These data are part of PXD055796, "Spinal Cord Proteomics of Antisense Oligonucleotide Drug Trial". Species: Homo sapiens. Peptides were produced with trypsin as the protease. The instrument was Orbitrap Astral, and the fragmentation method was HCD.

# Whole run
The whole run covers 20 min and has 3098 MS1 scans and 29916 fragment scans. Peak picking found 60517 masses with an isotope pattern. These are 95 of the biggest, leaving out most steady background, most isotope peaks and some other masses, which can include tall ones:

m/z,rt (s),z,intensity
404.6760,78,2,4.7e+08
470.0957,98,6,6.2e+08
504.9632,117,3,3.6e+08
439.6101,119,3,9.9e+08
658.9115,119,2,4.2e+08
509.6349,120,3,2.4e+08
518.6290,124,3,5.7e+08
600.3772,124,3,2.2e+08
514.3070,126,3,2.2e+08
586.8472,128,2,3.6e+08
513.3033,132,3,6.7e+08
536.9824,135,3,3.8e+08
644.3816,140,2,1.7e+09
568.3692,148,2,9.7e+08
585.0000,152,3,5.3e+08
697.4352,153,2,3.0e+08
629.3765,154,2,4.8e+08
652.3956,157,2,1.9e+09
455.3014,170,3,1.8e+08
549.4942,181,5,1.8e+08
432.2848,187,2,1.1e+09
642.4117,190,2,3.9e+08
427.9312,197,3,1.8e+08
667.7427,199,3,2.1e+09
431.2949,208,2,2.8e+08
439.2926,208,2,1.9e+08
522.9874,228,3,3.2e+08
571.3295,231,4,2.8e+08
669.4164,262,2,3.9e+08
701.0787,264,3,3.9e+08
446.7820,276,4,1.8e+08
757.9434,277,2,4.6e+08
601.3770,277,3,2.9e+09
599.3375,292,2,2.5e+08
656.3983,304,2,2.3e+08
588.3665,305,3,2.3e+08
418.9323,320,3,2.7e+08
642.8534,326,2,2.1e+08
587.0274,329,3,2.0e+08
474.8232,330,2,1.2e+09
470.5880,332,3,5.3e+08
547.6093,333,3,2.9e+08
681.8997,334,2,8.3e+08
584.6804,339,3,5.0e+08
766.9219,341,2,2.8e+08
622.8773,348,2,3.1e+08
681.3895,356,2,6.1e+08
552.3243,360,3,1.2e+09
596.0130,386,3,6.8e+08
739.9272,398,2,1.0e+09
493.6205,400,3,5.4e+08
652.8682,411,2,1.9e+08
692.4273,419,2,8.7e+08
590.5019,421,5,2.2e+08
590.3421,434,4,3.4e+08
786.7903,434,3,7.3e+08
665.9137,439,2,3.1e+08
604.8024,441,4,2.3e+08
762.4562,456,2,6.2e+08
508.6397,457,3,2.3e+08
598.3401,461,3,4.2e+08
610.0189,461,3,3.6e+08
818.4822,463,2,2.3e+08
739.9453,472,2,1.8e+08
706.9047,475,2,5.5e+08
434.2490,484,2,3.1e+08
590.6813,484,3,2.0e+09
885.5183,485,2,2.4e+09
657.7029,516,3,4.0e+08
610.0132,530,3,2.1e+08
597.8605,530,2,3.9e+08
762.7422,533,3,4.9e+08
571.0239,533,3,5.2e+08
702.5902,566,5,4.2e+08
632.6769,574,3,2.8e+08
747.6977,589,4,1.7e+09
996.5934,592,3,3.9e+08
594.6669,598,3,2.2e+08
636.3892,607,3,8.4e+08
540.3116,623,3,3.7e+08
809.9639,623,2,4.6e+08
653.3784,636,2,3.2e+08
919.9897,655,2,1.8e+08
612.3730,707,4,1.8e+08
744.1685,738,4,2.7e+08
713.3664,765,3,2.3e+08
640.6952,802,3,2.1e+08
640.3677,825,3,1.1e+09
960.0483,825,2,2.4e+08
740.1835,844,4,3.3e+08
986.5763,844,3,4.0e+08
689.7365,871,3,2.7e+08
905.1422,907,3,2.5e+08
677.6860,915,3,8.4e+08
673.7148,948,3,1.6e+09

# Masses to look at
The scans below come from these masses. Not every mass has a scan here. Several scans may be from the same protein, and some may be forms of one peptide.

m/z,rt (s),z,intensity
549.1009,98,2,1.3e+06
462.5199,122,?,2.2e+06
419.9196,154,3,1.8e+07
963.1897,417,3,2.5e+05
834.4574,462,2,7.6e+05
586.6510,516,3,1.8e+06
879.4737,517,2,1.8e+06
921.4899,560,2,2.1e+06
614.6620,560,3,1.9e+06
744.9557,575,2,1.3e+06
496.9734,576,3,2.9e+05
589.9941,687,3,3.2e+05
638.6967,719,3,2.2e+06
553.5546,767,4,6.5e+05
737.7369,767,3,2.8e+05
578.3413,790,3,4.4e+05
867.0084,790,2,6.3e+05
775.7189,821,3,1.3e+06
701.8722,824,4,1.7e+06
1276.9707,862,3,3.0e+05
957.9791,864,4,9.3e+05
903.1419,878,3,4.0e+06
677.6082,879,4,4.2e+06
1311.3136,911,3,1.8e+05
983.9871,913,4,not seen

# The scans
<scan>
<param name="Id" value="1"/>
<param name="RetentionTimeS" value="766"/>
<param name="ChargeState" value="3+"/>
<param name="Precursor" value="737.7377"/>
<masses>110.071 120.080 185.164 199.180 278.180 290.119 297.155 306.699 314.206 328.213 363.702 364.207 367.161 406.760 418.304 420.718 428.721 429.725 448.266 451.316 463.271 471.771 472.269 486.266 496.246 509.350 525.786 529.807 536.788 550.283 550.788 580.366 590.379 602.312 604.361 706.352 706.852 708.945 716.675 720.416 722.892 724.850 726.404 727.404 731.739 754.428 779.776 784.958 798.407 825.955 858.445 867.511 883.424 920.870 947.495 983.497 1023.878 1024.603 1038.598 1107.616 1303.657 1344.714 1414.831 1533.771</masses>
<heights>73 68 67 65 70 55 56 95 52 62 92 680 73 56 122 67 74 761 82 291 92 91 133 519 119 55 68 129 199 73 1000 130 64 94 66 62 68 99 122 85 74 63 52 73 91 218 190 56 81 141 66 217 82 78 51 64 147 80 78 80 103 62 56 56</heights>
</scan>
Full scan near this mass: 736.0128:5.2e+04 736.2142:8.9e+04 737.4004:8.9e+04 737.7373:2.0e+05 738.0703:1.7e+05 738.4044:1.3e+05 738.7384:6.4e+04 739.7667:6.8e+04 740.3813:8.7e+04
Top hit: [TMTpro]-LHGDMLEMILSSEK[TMTpro]
ID confidence: 99%
Next best: none
Protein: Serine/threonine-protein kinase D1 (PRKD1, Q15139) (or a close relative)
Fragment assignments:
| m/z | ion |
|---|---|
| 110.071 | Imm-H |
| 278.180 | b2++ |
| 306.699 | b3++ |
| 314.206 | internal-ILS |
| 364.207 | b4++ |
| 418.304 | b1+ |
| 420.718 | b5-H2O++ |
| 429.725 | b5++ |
| 451.316 | y1+ |
| 486.266 | b6++ |
| 550.788 | b7++ |
| 580.366 | y2+ |
| 727.404 | b4+ |
| 731.739 | parent-H2O+++ |
| 754.428 | y4+ |
| 858.445 | b5+ |
| 867.511 | y5+ |
| 1344.714 | b9+ |

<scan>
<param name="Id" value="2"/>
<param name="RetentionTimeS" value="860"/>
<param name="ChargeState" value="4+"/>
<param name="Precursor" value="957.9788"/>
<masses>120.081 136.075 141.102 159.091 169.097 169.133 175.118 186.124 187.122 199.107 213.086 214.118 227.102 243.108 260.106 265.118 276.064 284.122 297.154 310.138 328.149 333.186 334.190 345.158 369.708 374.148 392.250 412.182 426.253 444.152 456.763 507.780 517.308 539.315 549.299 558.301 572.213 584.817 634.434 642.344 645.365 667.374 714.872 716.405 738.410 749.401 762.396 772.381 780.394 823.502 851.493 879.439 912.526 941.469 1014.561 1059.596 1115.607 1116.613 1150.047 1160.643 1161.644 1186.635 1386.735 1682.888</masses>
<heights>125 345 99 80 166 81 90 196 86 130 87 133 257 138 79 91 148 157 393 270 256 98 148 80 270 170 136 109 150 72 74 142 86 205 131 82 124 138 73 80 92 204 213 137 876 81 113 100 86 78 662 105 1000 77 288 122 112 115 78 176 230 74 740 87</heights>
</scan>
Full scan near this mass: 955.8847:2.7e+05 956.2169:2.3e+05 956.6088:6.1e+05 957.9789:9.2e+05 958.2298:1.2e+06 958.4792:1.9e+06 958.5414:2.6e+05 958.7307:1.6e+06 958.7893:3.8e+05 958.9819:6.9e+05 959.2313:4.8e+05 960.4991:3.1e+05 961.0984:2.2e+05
Top hit: [TMTpro]-SFQALYTANQMVNVC[Carbamidomethyl]DPAQPETFPVAQALASR
ID confidence: 99%
Next best: none
Protein: Alpha-mannosidase 2C1 (MAN2C1, Q9NTJ4)
Fragment assignments:
| m/z | ion |
|---|---|
| 120.081 | Imm-F |
| 136.075 | Imm-Y |
| 141.102 | internal-PA-CO |
| 169.097 | internal-PA |
| 175.118 | y1+ |
| 186.124 | internal-VN-CO |
| 199.107 | internal-PE-CO |
| 213.086 | internal-DP |
| 214.118 | internal-VN |
| 227.102 | internal-PE |
| 243.108 | internal-NQ |
| 260.106 | internal-QM |
| 265.118 | internal-YT |
| 276.064 | internal-C[Carbamidomethyl]D |
| 284.122 | internal-DPA |
| 297.154 | internal-PAQ |
| 310.138 | internal-PET-H2O |
| 328.149 | internal-PET |
| 333.186 | y3+ |
| 345.158 | internal-MVN |
| 374.148 | internal-NQM |
| 392.250 | b1+ |
| 412.182 | internal-DPAQ |
| 444.152 | internal-C[Carbamidomethyl]DPA |
| 456.763 | y9++ |
| 517.308 | y5+ |
| 539.315 | b2+ |
| 645.365 | y6+ |
| 667.374 | b3+ |
| 716.405 | y7+ |
| 738.410 | b4+ |
| 823.502 | a5+ |
| 851.493 | b5+ |
| 912.526 | y9+ |
| 1014.561 | b6+ |
| 1059.596 | y10+ |
| 1115.607 | b7+ |
| 1116.613 | b7+ 13C |
| 1160.643 | y11+ |
| 1161.644 | y11+ 13C |
| 1186.635 | b8+ |
| 1386.735 | y13+ |
| 1682.888 | y16+ |

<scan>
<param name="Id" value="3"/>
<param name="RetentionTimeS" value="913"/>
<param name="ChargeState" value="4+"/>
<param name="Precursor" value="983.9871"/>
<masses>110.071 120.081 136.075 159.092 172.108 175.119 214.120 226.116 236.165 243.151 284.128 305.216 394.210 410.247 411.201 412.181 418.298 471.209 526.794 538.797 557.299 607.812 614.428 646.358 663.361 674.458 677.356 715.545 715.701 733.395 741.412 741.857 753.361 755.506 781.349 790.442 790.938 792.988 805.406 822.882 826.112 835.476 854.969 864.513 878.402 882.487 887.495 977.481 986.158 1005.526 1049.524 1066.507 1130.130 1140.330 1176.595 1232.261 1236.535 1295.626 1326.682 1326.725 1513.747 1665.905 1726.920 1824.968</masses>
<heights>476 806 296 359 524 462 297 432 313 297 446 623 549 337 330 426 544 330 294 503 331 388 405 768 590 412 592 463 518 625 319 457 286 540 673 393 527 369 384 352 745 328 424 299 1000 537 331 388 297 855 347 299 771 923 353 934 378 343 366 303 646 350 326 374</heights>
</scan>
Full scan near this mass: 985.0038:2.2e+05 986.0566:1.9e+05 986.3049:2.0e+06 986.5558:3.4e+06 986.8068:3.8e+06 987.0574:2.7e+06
Top hit: [TMTpro]-YREDLMAGIIIAGWDPQEGGQVYSVPMGGMMVR as its M+2 isotope
ID confidence: 60%
Next best: none
Protein: Proteasome subunit beta type-6 (PSMB6, P28072), if the peptide is right
Fragment assignments:
| m/z | ion |
|---|---|
| 136.075 | Imm-Y |
| 159.092 | Imm-W |
| 175.119 | y1+ |
| 677.356 | b9++ |
| 781.349 | y7+ |
| 790.442 | b11++ |
| 790.938 | b11++ 13C |
| 878.402 | y8+ |

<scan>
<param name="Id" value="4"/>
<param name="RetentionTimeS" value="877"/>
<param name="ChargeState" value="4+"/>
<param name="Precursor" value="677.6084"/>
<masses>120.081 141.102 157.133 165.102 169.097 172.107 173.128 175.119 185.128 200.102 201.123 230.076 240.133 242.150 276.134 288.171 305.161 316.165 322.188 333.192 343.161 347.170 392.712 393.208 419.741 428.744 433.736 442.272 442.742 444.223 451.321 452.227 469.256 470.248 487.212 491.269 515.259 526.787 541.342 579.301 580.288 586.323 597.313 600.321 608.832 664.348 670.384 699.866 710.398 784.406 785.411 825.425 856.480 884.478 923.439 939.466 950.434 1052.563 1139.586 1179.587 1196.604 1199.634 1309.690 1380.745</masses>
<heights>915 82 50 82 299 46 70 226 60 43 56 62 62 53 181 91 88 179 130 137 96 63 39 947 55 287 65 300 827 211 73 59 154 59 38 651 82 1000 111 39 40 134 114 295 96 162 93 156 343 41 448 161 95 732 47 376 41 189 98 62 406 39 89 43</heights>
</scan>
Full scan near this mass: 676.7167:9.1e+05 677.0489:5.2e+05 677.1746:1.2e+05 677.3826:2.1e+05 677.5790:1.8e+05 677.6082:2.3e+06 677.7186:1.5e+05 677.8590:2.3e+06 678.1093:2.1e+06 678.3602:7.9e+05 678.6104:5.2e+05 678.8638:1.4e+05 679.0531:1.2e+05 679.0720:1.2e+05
Top hit: [TMTpro]-HVEDVPAFQALGSLNDLQFFR
ID confidence: 99%
Next best: none
Protein: Zinc-alpha-2-glycoprotein (AZGP1, P25311)
Fragment assignments:
| m/z | ion |
|---|---|
| 120.081 | Imm-F |
| 141.102 | internal-PA-CO |
| 157.133 | internal-AL-CO |
| 169.097 | internal-PA |
| 172.107 | internal-QA-CO |
| 173.128 | internal-SL-CO |
| 175.119 | y1+ |
| 185.128 | internal-AL |
| 200.102 | internal-QA |
| 201.123 | internal-SL |
| 230.076 | internal-ND |
| 242.150 | internal-LQ |
| 276.134 | internal-FQ |
| 305.161 | y2-NH3+ |
| 316.165 | internal-PAF |
| 322.188 | y2+ |
| 343.161 | internal-LND |
| 347.170 | internal-AFQ |
| 393.208 | b4++ |
| 433.736 | b5-H2O++ |
| 442.272 | b1+ |
| 442.742 | b5++ |
| 444.223 | internal-PAFQ |
| 452.227 | y3-NH3+ |
| 469.256 | y3+ |
| 491.269 | b6++ |
| 515.259 | internal-PAFQA |
| 526.787 | b7++ |
| 541.342 | b2+ |
| 579.301 | y4-H2O+ |
| 580.288 | y4-NH3+ |
| 597.313 | y4+ |
| 600.321 | b8++ |
| 664.348 | b9++ |
| 670.384 | b3+ |
| 699.866 | b10++ |
| 710.398 | y5+ |
| 785.411 | b4+ |
| 825.425 | y6+ |
| 856.480 | a5+ |
| 884.478 | b5+ |
| 939.466 | y7+ |
| 1052.563 | b7+ |
| 1139.586 | y9+ |
| 1179.587 | y10-NH3+ |
| 1196.604 | y10+ |
| 1199.634 | b8+ |
| 1309.690 | y11+ |

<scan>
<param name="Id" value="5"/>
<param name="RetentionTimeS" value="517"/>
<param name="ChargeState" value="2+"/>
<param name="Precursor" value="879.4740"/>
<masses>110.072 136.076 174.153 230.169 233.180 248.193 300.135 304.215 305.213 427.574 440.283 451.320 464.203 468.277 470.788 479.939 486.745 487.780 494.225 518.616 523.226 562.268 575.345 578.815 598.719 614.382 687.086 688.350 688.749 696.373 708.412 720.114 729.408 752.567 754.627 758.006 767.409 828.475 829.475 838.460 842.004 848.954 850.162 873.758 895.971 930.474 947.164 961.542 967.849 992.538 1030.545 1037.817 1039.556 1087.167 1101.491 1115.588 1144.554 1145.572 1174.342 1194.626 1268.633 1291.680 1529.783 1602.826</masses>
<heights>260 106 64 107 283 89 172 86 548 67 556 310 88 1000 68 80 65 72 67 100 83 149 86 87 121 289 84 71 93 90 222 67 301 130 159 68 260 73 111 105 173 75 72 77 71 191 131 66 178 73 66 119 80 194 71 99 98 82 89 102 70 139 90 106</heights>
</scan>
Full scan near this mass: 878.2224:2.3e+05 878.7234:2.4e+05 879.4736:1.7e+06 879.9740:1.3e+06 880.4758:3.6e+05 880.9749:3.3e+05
Top hit: [TMTpro]-YPMAYVDYK[TMTpro]
ID confidence: 99%
Next best: none
Protein: Mitochondrial import receptor subunit TOM34 (TOMM34, Q15785)
Fragment assignments:
| m/z | ion |
|---|---|
| 136.076 | Imm-Y |
| 300.135 | internal-PMA |
| 305.213 | whole tag |
| 440.283 | a1+ |
| 451.320 | y1+ |
| 468.277 | b1+ |
| 562.268 | internal-PMAYV |
| 614.382 | y2+ |
| 696.373 | b3+ |
| 729.408 | y3+ |
| 767.409 | b4+ |
| 828.475 | y4+ |
| 930.474 | b5+ |
| 1144.554 | b7+ |

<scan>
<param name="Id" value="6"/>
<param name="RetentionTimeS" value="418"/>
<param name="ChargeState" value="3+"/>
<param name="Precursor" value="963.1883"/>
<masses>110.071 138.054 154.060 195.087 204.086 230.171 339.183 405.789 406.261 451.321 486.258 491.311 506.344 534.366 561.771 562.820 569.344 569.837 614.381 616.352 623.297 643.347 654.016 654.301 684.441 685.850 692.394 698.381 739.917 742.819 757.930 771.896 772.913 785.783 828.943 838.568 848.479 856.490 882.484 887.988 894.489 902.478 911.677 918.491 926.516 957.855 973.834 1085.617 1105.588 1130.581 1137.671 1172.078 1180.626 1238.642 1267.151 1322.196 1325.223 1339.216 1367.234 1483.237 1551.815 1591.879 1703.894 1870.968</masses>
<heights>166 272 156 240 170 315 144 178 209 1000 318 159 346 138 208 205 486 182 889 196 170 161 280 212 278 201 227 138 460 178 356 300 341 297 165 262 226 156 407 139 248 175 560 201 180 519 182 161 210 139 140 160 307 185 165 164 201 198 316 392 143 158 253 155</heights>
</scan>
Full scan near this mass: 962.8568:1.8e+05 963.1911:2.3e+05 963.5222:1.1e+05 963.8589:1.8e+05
Top hit: [TMTpro]-TK[TMTpro]PSDEEM[Oxidation]LFIYGHYK[TMTpro] as its M+1 isotope
ID confidence: 99%
Next best: none
Protein: Acyl-CoA-binding protein (DBI, P07108)
Fragment assignments:
| m/z | ion |
|---|---|
| 110.071 | Imm-H |
| 406.261 | b1+ |
| 451.321 | y1+ |
| 486.258 | y5++ |
| 569.344 | b5++ |
| 614.381 | y2+ |
| 616.352 | y7++ |
| 698.381 | b7++ |
| 771.896 | b8++ |
| 838.568 | b2+ |
| 1137.671 | b5+ |
| 1591.879 | b9-CH4SO+ |

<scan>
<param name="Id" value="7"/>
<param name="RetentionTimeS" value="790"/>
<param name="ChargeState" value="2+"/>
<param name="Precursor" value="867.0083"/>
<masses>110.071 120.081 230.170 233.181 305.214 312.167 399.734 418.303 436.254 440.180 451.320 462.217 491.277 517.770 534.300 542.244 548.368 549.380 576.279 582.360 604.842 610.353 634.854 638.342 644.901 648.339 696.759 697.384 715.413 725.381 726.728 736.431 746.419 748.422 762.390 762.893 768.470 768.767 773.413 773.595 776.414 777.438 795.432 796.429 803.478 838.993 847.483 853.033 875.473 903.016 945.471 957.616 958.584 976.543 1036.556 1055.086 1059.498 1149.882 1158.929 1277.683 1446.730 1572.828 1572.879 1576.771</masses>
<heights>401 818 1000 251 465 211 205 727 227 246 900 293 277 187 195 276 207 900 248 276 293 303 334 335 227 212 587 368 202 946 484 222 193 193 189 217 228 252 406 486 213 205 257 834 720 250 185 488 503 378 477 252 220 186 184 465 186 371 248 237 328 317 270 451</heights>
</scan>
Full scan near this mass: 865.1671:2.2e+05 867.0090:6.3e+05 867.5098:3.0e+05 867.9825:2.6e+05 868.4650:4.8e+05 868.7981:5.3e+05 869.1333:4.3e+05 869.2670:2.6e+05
Top hit: [TMTpro]-LGDGEVFFLK[TMTpro]
ID confidence: 90%
Next best: none
Protein: Rho GTPase-activating protein 10 (ARHGAP10, A1A4S6)
Fragment assignments:
| m/z | ion |
|---|---|
| 120.081 | Imm-F |
| 305.214 | whole tag |
| 418.303 | b1+ |
| 451.320 | y1+ |
| 748.422 | a5+ |
| 776.414 | b5+ |
| 847.483 | a6+ |
| 875.473 | b6+ |
| 957.616 | y5+ |

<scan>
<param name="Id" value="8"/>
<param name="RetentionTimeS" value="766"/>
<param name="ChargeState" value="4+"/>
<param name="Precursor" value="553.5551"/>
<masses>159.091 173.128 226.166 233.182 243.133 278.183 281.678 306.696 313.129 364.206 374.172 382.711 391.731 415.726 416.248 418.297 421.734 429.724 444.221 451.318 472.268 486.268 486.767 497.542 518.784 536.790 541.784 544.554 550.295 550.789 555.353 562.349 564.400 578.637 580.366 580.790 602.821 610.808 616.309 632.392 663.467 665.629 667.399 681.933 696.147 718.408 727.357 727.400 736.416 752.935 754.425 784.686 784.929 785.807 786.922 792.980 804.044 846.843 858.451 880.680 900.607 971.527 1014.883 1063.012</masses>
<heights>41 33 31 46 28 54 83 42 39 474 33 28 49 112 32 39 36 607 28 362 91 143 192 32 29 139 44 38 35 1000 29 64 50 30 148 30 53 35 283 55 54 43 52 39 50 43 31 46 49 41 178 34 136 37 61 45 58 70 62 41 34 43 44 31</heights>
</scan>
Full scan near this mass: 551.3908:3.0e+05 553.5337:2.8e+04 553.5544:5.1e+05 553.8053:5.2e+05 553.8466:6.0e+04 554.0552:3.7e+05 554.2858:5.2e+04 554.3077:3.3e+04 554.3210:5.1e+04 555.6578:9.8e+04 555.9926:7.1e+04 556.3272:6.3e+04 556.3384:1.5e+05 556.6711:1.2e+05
Same neutral mass as scan 1, in a different charge state and at about the same time. Shared peaks include that scan's b4++, b5+, b5++, b6++, b7++, y1+, y2+ and y4+.
Top hit: [TMTpro]-LHGDMLEMILSSEK[TMTpro]
ID confidence: 99%
Next best: none
Protein: Serine/threonine-protein kinase D1 (PRKD1, Q15139) (or a close relative)
Fragment assignments:
| m/z | ion |
|---|---|
| 226.166 | y1++ |
| 243.133 | internal-LE |
| 278.183 | b2++ |
| 281.678 | y2-H2O++ |
| 306.696 | b3++ |
| 364.206 | b4++ |
| 374.172 | internal-MLE |
| 418.297 | b1+ |
| 429.724 | b5++ |
| 451.318 | y1+ |
| 486.268 | b6++ |
| 541.784 | b7-H2O++ |
| 550.789 | b7++ |
| 555.353 | b2+ |
| 562.349 | y2-H2O+ |
| 580.366 | y2+ |
| 616.309 | b8++ |
| 667.399 | y3+ |
| 727.400 | b4+ |
| 736.416 | y4-H2O+ |
| 754.425 | y4+ |
| 858.451 | b5+ |
| 971.527 | b6+ |

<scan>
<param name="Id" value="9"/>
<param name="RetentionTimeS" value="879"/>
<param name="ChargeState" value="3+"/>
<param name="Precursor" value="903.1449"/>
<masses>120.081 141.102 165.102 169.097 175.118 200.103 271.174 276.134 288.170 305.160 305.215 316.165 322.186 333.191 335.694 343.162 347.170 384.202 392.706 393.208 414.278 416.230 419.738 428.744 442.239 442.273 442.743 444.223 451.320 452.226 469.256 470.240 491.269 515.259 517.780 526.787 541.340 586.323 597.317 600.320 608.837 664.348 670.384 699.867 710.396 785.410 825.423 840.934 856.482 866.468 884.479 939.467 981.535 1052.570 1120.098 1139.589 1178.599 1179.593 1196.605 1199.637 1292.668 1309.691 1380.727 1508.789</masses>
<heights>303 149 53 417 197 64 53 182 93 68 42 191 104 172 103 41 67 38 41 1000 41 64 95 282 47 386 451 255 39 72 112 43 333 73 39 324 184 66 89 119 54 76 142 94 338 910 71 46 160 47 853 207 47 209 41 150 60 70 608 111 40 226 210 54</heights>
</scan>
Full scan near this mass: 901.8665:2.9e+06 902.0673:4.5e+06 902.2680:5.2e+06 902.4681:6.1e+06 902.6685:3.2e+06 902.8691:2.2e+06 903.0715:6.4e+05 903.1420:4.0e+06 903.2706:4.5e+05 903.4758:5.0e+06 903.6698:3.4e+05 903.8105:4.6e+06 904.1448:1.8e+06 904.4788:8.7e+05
Same neutral mass as scan 4, in a different charge state and at about the same time. The peaks in common include that scan's y3+, y4+, y5+, y6+, y7+, y9+, y10+ and y11+.
Top hit: [TMTpro]-HVEDVPAFQALGSLNDLQFFR
ID confidence: 99%
Next best: none
Protein: Zinc-alpha-2-glycoprotein (AZGP1, P25311)
Fragment assignments:
| m/z | ion |
|---|---|
| 120.081 | Imm-F |
| 141.102 | internal-PA-CO |
| 169.097 | internal-PA |
| 175.118 | y1+ |
| 200.103 | internal-QA |
| 271.174 | b2++ |
| 276.134 | internal-FQ |
| 305.160 | y2-NH3+ |
| 305.215 | whole tag |
| 316.165 | internal-PAF |
| 322.186 | y2+ |
| 335.694 | b3++ |
| 343.162 | internal-LND |
| 347.170 | internal-AFQ |
| 384.202 | b4-H2O++ |
| 393.208 | b4++ |
| 414.278 | a1+ |
| 442.273 | b1+ |
| 442.743 | b5++ |
| 444.223 | internal-PAFQ |
| 452.226 | y3-NH3+ |
| 469.256 | y3+ |
| 470.240 | y7++ |
| 491.269 | b6++ |
| 515.259 | internal-PAFQA |
| 517.780 | b7-H2O++ |
| 526.787 | b7++ |
| 541.340 | b2+ |
| 597.317 | y4+ |
| 600.320 | b8++ |
| 664.348 | b9++ |
| 670.384 | b3+ |
| 699.867 | b10++ |
| 710.396 | y5+ |
| 785.410 | b4+ |
| 825.423 | y6+ |
| 856.482 | a5+ |
| 866.468 | b5-H2O+ |
| 884.479 | b5+ |
| 939.467 | y7+ |
| 981.535 | b6+ |
| 1052.570 | b7+ |
| 1139.589 | y9+ |
| 1178.599 | y10-H2O+ |
| 1179.593 | y10-H2O+ 13C |
| 1196.605 | y10+ |
| 1199.637 | b8+ |
| 1292.668 | y11-NH3+ |
| 1309.691 | y11+ |
| 1380.727 | y12+ |
| 1508.789 | y13+ |

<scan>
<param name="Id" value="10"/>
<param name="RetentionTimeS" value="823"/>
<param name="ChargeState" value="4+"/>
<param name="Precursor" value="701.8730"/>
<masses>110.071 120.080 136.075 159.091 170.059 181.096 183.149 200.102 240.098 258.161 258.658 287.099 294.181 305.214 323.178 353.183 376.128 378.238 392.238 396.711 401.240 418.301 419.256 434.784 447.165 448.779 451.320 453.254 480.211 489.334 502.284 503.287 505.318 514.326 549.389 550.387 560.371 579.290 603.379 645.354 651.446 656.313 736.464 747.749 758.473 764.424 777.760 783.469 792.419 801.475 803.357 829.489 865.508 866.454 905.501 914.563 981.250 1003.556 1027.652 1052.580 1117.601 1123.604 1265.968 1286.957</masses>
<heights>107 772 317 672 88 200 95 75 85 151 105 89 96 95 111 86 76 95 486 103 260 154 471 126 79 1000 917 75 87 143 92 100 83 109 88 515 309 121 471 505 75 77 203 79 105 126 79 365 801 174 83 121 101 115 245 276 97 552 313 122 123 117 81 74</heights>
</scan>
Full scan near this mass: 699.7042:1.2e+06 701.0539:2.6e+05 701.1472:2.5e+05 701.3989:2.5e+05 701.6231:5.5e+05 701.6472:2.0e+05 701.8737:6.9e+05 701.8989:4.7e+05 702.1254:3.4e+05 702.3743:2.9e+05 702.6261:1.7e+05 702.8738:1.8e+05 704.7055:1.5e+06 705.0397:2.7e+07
Top hit: [TMTpro]-NPEFIFAC[Carbamidomethyl]SQAQQLEWVK[TMTpro] as its M+1 isotope
ID confidence: 99%
Next best: none
Protein: Alpha-mannosidase 2C1 (MAN2C1, Q9NTJ4)
Fragment assignments:
| m/z | ion |
|---|---|
| 120.080 | Imm-F |
| 159.091 | Imm-W |
| 305.214 | whole tag |
| 376.128 | internal-C[Carbamidomethyl]SQ |
| 419.256 | b1+ |
| 447.165 | internal-AC[Carbamidomethyl]SQ |
| 451.320 | y1+ |
| 550.387 | y2+ |
| 645.354 | b3+ |
| 736.464 | y3+ |
| 764.424 | a4+ |
| 792.419 | b4+ |
| 865.508 | y4+ |
| 905.501 | b5+ |
| 1052.580 | b6+ |
| 1123.604 | b7+ |

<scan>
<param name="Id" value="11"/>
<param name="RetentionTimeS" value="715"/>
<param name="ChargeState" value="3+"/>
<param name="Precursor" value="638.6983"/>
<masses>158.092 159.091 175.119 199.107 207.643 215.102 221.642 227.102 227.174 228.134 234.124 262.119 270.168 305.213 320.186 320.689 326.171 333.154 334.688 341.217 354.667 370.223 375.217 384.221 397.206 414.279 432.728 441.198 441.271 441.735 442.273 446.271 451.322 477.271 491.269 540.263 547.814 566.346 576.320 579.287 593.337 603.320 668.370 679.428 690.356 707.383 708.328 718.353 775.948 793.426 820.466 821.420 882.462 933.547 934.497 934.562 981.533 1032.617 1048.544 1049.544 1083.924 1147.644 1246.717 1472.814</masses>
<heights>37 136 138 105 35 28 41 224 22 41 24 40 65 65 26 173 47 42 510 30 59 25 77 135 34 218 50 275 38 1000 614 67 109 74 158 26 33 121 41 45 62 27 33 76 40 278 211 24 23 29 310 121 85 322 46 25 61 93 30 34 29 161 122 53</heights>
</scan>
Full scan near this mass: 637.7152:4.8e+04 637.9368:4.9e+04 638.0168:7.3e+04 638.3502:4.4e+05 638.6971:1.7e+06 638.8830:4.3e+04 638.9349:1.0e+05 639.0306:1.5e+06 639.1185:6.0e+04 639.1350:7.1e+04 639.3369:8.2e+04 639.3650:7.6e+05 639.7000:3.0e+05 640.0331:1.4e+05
Top hit: [TMTpro]-HPEVDVLINFASLR
ID confidence: 99%
Next best: none
Protein: ATP-citrate synthase (ACLY, P53396)
Fragment assignments:
| m/z | ion |
|---|---|
| 158.092 | y1-NH3+ |
| 175.119 | y1+ |
| 199.107 | internal-PE-CO |
| 215.102 | internal-VD |
| 221.642 | b1++ |
| 227.102 | internal-PE |
| 227.174 | internal-LI |
| 228.134 | internal-IN |
| 234.124 | internal-NF-CO |
| 262.119 | internal-NF |
| 270.168 | b2++ |
| 305.213 | whole tag |
| 326.171 | internal-PEV |
| 333.154 | internal-NFA |
| 334.688 | b3++ |
| 341.217 | internal-LIN |
| 375.217 | b4-H2O++ |
| 384.221 | b4++ |
| 414.279 | a1+ |
| 432.728 | b5-H2O++ |
| 441.198 | internal-PEVD |
| 441.271 | internal-DVLI |
| 441.735 | b5++ |
| 442.273 | b1+ |
| 446.271 | y4+ |
| 491.269 | b6++ |
| 540.263 | internal-PEVDV |
| 547.814 | b7++ |
| 593.337 | y5+ |
| 668.370 | b3+ |
| 690.356 | y6-NH3+ |
| 707.383 | y6+ |
| 820.466 | y7+ |
| 882.462 | b5+ |
| 933.547 | y8+ |
| 981.533 | b6+ |
| 1032.617 | y9+ |
| 1147.644 | y10+ |
| 1246.717 | y11+ |
| 1472.814 | y13+ |
Another precursor seems to contribute: [TMTpro]-C[Carbamidomethyl]NEIINWLDK[TMTpro], 3+, precursor 638.35. Ions: y1+ 451.322, y2+ 566.346, b2+ 579.287, y3+ 679.428, b3+ 708.328, b5+ 934.497, b6+ 1048.544

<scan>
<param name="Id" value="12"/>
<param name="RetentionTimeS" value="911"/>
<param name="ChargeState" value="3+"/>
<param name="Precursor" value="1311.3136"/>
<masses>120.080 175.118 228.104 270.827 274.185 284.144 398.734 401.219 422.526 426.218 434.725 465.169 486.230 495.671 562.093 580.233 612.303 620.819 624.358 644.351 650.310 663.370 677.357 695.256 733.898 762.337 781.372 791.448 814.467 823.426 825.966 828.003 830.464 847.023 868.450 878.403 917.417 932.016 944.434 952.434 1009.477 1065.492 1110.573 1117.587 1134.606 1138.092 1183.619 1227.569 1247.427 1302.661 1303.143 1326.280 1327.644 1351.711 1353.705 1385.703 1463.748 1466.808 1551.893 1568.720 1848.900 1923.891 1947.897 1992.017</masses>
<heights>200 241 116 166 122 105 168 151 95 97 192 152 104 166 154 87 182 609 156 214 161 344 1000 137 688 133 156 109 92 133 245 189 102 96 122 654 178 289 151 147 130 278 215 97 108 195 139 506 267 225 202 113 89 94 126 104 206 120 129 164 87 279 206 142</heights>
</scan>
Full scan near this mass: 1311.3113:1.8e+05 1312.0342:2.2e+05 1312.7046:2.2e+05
Top hit: [TMTpro]-YREDLMAGIIIAGWDPQEGGQVYSVPMGGMMVR as its M+1 isotope
ID confidence: 90%
Next best: none
Protein: Proteasome subunit beta type-6 (PSMB6, P28072)
Fragment assignments:
| m/z | ion |
|---|---|
| 175.118 | y1+ |
| 274.185 | y2+ |
| 426.218 | b4-NH3++ |
| 434.725 | b4++ |
| 612.303 | b8-NH3++ |
| 620.819 | b8++ |
| 650.310 | y6+ |
| 677.357 | b9++ |
| 733.898 | b10++ |
| 825.966 | b12++ |
| 868.450 | b4+ |
| 878.403 | y8+ |
| 1117.587 | b17++ |
| 1183.619 | b7+ |
| 1227.569 | y11+ |
| 1303.143 | b21++ |
| 1353.705 | b9+ |
| 1466.808 | b10+ |
| 1568.720 | y15+ |
| 1992.017 | b15-NH3+ |

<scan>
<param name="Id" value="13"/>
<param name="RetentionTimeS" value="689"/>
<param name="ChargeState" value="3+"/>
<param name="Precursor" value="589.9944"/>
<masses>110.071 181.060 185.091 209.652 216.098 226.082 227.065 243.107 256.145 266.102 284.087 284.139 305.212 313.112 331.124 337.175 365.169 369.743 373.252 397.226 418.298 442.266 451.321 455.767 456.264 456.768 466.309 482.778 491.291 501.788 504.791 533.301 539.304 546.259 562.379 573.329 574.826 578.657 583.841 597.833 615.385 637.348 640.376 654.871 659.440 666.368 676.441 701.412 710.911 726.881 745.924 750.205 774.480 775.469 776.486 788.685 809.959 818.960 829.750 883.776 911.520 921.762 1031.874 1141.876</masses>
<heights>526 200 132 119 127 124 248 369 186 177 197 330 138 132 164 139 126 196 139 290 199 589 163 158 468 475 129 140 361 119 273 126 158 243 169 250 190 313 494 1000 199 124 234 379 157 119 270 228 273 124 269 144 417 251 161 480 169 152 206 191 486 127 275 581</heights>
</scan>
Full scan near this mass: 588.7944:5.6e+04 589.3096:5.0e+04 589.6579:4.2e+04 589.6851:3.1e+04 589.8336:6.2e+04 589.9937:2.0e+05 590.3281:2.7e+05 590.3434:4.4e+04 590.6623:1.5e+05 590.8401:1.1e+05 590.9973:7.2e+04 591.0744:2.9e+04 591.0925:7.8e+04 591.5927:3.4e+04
Top hit: [TMTpro]-LLQDHPWLLSQN
ID confidence: 98%
Next best: none
Protein: ATP-citrate synthase (ACLY, P53396)
Fragment assignments:
| m/z | ion |
|---|---|
| 110.071 | Imm-H |
| 243.107 | y2-H2O+ |
| 305.212 | whole tag |
| 331.124 | y3-NH3+ |
| 418.298 | b1+ |
| 442.266 | internal-LLSQ |
| 456.264 | b5++ |
| 456.768 | b5++ 13C |
| 504.791 | b6++ |
| 546.259 | y9-H2O++ |
| 597.833 | b7++ |
| 659.440 | b3+ |
| 710.911 | b9++ |
| 745.924 | b10-NH3++ |
| 809.959 | b11-NH3++ |
| 911.520 | b5+ |

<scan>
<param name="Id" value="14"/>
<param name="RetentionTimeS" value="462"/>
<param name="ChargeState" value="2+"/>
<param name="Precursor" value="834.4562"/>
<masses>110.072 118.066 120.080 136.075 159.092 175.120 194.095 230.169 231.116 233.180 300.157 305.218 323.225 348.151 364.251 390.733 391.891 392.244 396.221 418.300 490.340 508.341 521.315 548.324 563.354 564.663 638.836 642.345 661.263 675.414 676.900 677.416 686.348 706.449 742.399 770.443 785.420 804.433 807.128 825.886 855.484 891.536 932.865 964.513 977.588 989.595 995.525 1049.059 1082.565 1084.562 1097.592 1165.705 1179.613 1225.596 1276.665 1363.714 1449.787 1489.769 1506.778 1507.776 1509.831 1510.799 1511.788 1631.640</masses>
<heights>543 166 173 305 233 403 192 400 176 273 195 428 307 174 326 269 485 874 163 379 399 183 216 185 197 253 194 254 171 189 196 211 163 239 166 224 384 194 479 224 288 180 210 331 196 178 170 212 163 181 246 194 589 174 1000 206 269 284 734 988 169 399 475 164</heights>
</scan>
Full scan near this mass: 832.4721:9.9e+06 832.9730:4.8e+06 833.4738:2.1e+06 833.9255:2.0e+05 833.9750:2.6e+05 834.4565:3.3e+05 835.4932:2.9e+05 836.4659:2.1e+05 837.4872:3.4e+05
Top hit: [TMTpro]-SPPSAGYLVMVSR
ID confidence: 99%
Next best: none
Protein: Chondroitin sulfate proteoglycan 4 (CSPG4, Q6UVK1)
Fragment assignments:
| m/z | ion |
|---|---|
| 136.075 | Imm-Y |
| 175.120 | y1+ |
| 364.251 | a1+ |
| 392.244 | b1+ |
| 638.836 | y12++ |
| 964.513 | b7+ |
| 995.525 | y9+ |
| 1082.565 | y10+ |
| 1179.613 | y11+ |
| 1276.665 | y12+ |

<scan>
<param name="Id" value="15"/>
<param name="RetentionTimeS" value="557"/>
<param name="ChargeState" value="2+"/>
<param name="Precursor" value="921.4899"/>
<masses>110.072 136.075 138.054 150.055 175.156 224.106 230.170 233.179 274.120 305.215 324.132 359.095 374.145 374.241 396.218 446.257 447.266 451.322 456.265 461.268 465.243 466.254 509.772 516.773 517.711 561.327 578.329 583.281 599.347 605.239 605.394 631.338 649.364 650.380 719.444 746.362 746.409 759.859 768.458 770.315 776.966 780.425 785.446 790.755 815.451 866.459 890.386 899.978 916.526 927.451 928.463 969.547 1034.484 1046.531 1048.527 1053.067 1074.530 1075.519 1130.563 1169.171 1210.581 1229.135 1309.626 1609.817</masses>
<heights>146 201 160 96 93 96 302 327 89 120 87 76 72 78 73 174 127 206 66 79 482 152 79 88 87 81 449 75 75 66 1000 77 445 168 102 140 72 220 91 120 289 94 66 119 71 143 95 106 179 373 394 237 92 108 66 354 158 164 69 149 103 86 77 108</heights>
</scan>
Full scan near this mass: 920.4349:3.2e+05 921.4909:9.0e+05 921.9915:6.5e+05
Top hit: [TMTpro]-C[Carbamidomethyl]LAYDFYPGK[TMTpro]
ID confidence: 99%
Next best: none
Protein: Zinc-alpha-2-glycoprotein (AZGP1, P25311)
Fragment assignments:
| m/z | ion |
|---|---|
| 136.075 | Imm-Y |
| 305.215 | whole tag |
| 451.322 | y1+ |
| 465.243 | b1+ |
| 578.329 | b2+ |
| 605.394 | y3+ |
| 649.364 | b3+ |
| 768.458 | y4+ |
| 927.451 | b5+ |
| 1046.531 | a6+ |
| 1074.530 | b6+ |

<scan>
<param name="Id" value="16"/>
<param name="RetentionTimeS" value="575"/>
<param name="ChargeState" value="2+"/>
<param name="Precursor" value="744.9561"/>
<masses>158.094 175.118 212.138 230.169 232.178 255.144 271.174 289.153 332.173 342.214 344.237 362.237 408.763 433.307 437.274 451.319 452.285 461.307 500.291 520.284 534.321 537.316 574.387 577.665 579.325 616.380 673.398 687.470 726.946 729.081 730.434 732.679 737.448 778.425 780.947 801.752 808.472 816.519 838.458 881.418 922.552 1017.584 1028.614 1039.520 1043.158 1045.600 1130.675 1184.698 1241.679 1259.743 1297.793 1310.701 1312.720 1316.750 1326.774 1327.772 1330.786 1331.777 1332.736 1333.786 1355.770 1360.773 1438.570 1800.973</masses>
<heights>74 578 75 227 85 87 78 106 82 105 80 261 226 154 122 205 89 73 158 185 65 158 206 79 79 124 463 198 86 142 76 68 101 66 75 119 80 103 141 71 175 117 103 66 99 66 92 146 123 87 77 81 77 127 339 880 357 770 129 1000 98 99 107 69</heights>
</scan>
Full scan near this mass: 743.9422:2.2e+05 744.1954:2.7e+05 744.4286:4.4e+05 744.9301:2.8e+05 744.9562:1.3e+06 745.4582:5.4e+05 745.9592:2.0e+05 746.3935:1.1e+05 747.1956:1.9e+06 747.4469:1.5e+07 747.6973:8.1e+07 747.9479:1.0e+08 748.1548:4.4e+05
Top hit: [TMTpro]-GVLLEGSGLALR
ID confidence: 99%
Next best: none
Protein: Thioredoxin-dependent peroxide reductase, mitochondrial (PRDX3, P30048)
Fragment assignments:
| m/z | ion |
|---|---|
| 158.094 | y1-NH3+ |
| 175.118 | y1+ |
| 271.174 | y2-NH3+ |
| 342.214 | y3-NH3+ |
| 362.237 | b1+ |
| 433.307 | a2+ |
| 461.307 | b2+ |
| 574.387 | b3+ |
| 616.380 | y6+ |
| 673.398 | y7+ |
| 687.470 | b4+ |
| 816.519 | b5+ |
| 1017.584 | b8+ |
| 1028.614 | y10+ |
| 1130.675 | b9+ |

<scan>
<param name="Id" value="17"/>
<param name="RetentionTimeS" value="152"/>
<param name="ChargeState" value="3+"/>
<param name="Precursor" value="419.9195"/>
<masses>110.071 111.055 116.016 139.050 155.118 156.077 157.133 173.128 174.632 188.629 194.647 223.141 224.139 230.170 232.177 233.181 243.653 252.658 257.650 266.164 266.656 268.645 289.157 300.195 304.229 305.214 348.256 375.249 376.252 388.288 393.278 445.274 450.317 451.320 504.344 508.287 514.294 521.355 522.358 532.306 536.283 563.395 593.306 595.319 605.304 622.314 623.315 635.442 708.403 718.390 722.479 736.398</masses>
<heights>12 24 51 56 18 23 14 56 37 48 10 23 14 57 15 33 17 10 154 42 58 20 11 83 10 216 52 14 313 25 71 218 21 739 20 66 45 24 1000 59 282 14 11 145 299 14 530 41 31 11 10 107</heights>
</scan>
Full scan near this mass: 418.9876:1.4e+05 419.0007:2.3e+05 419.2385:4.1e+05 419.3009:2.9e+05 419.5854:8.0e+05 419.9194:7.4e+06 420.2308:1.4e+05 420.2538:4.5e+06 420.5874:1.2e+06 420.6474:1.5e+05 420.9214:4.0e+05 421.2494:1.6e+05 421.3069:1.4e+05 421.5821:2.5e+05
Top hit: no reliable match

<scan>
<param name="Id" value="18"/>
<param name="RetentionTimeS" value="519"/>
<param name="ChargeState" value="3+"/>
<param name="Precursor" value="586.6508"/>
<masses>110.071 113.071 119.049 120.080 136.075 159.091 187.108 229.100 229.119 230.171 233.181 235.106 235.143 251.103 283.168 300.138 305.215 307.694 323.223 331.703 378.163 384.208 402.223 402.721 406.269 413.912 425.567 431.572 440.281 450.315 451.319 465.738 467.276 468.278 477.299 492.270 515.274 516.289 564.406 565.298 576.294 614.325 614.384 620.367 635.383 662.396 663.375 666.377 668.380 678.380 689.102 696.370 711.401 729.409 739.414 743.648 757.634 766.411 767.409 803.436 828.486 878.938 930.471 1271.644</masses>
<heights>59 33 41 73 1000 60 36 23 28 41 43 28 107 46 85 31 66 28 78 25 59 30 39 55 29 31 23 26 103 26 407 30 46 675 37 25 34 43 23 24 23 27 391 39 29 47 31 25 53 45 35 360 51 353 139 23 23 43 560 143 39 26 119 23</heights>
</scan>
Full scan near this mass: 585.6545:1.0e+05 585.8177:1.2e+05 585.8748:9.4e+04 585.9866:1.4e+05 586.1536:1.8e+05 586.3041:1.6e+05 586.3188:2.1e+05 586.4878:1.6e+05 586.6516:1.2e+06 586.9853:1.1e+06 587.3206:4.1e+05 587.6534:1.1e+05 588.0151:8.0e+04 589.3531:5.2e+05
The same neutral mass as scan 5, at another charge and at about the same time. Recurring here: that scan's b1+, b3+, b4+, b5+, y1+, y2+, y3+ and y4+.
Top hit: [TMTpro]-YPMAYVDYK[TMTpro]
ID confidence: 99%
Next best: none
Protein: Mitochondrial import receptor subunit TOM34 (TOMM34, Q15785)
Fragment assignments:
| m/z | ion |
|---|---|
| 136.075 | Imm-Y |
| 229.100 | internal-PM |
| 235.106 | internal-AY |
| 300.138 | internal-PMA |
| 305.215 | whole tag |
| 307.694 | y2++ |
| 378.163 | internal-YVD |
| 440.281 | a1+ |
| 451.319 | y1+ |
| 468.278 | b1+ |
| 614.384 | y2+ |
| 668.380 | a3+ |
| 696.370 | b3+ |
| 711.401 | y3-H2O+ |
| 729.409 | y3+ |
| 739.414 | a4+ |
| 767.409 | b4+ |
| 828.486 | y4+ |
| 930.471 | b5+ |

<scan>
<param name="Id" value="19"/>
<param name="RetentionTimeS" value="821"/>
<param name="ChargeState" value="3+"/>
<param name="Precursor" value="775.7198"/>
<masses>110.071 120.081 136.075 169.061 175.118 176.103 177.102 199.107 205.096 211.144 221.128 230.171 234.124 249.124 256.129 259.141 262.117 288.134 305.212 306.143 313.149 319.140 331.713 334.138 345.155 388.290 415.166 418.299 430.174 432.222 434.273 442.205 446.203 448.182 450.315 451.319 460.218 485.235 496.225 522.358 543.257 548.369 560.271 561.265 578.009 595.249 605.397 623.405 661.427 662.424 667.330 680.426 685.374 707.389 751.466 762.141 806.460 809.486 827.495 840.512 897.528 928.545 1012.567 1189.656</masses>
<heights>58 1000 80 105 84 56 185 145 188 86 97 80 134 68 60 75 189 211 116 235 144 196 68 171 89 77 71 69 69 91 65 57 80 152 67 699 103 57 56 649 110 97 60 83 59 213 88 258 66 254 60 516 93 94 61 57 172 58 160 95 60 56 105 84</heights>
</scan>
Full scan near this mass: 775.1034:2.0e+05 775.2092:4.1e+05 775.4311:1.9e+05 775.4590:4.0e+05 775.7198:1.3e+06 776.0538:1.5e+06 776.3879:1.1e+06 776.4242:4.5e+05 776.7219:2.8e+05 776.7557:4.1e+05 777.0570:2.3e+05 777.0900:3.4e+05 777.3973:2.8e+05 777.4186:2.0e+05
Top hit: [Acetyl]-SGFNFGGTGAPTGGFTFGTAK[TMTpro]
ID confidence: 99%
Next best: none
Protein: Nuclear pore glycoprotein p62 (NUP62, P37198)
Fragment assignments:
| m/z | ion |
|---|---|
| 120.081 | Imm-F |
| 169.061 | b2-H2O+ |
| 177.102 | internal-GF-CO |
| 199.107 | internal-PT |
| 205.096 | internal-GF |
| 221.128 | internal-FT-CO |
| 234.124 | internal-FN-CO |
| 249.124 | internal-FT |
| 256.129 | internal-PTG |
| 262.117 | internal-FN |
| 305.212 | whole tag |
| 306.143 | a3+ |
| 313.149 | internal-PTGG |
| 319.140 | internal-GFN |
| 331.713 | y4-H2O++ |
| 334.138 | b3+ |
| 430.174 | b4-H2O+ |
| 448.182 | b4+ |
| 451.319 | y1+ |
| 460.218 | internal-PTGGF |
| 522.358 | y2+ |
| 561.265 | internal-PTGGFT |
| 595.249 | b5+ |
| 605.397 | y3-H2O+ |
| 623.405 | y3+ |
| 662.424 | y4-H2O+ |
| 680.426 | y4+ |
| 685.374 | y11-H2O++ |
| 809.486 | y5-H2O+ |
| 827.495 | y5+ |
| 928.545 | y6+ |
| 1189.656 | y9+ |

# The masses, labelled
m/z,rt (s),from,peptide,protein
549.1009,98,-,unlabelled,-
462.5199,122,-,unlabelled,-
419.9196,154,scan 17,unlabelled,-
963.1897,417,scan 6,[TMTpro]-TK[TMTpro]PSDEEM[Oxidation]LFIYGHYK[TMTpro] as its M+1 isotope,DBI
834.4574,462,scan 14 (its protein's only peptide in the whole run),[TMTpro]-SPPSAGYLVMVSR,CSPG4 (rests on one peptide)
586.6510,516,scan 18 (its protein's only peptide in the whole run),[TMTpro]-YPMAYVDYK[TMTpro],TOMM34 (rests on one peptide)
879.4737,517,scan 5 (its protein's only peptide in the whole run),[TMTpro]-YPMAYVDYK[TMTpro],TOMM34 (rests on one peptide)
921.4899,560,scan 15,[TMTpro]-C[Carbamidomethyl]LAYDFYPGK[TMTpro],AZGP1
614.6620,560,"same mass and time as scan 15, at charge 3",[TMTpro]-C[Carbamidomethyl]LAYDFYPGK[TMTpro],AZGP1
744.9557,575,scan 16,[TMTpro]-GVLLEGSGLALR,PRDX3
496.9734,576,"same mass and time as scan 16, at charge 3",[TMTpro]-GVLLEGSGLALR,PRDX3
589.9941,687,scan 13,[TMTpro]-LLQDHPWLLSQN,ACLY
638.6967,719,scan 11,[TMTpro]-HPEVDVLINFASLR,ACLY
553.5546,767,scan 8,[TMTpro]-LHGDMLEMILSSEK[TMTpro],PRKD1 (or a close relative)
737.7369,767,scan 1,[TMTpro]-LHGDMLEMILSSEK[TMTpro],PRKD1 (or a close relative)
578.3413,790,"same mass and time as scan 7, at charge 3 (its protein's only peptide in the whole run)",[TMTpro]-LGDGEVFFLK[TMTpro],ARHGAP10 (rests on one peptide)
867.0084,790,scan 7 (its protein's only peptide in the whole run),[TMTpro]-LGDGEVFFLK[TMTpro],ARHGAP10 (rests on one peptide)
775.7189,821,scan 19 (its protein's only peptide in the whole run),[Acetyl]-SGFNFGGTGAPTGGFTFGTAK[TMTpro],NUP62 (rests on one peptide)
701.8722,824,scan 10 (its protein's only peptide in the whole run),[TMTpro]-NPEFIFAC[Carbamidomethyl]SQAQQLEWVK[TMTpro] as its M+1 isotope,MAN2C1 (rests on one peptide)
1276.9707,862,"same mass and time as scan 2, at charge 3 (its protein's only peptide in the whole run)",[TMTpro]-SFQALYTANQMVNVC[Carbamidomethyl]DPAQPETFPVAQALASR,MAN2C1 (rests on one peptide)
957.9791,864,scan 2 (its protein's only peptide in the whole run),[TMTpro]-SFQALYTANQMVNVC[Carbamidomethyl]DPAQPETFPVAQALASR,MAN2C1 (rests on one peptide)
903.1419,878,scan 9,[TMTpro]-HVEDVPAFQALGSLNDLQFFR,AZGP1
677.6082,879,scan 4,[TMTpro]-HVEDVPAFQALGSLNDLQFFR,AZGP1
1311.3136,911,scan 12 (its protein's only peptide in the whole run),[TMTpro]-YREDLMAGIIIAGWDPQEGGQVYSVPMGGMMVR as its M+1 isotope,PSMB6 (rests on one peptide)
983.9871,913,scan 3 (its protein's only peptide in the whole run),[TMTpro]-YREDLMAGIIIAGWDPQEGGQVYSVPMGGMMVR as its M+2 isotope (uncertain),"PSMB6, if the peptide is right (rests on one peptide)"

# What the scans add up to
- Scans 2 and 10: 2 peptides of Alpha-mannosidase 2C1 (MAN2C1, Q9NTJ4). These scans cover residues 209-240 and 290-307 of its 1040 residues.
- Scans 4, 9 and 15: 2 peptides of Zinc-alpha-2-glycoprotein (AZGP1, P25311). These scans cover residues 40-60 and 225-234 of its 298 residues.
- Scans 11 and 13: 2 peptides of ATP-citrate synthase (ACLY, P53396). These scans cover residues 43-54 and 563-576 of its 1101 residues.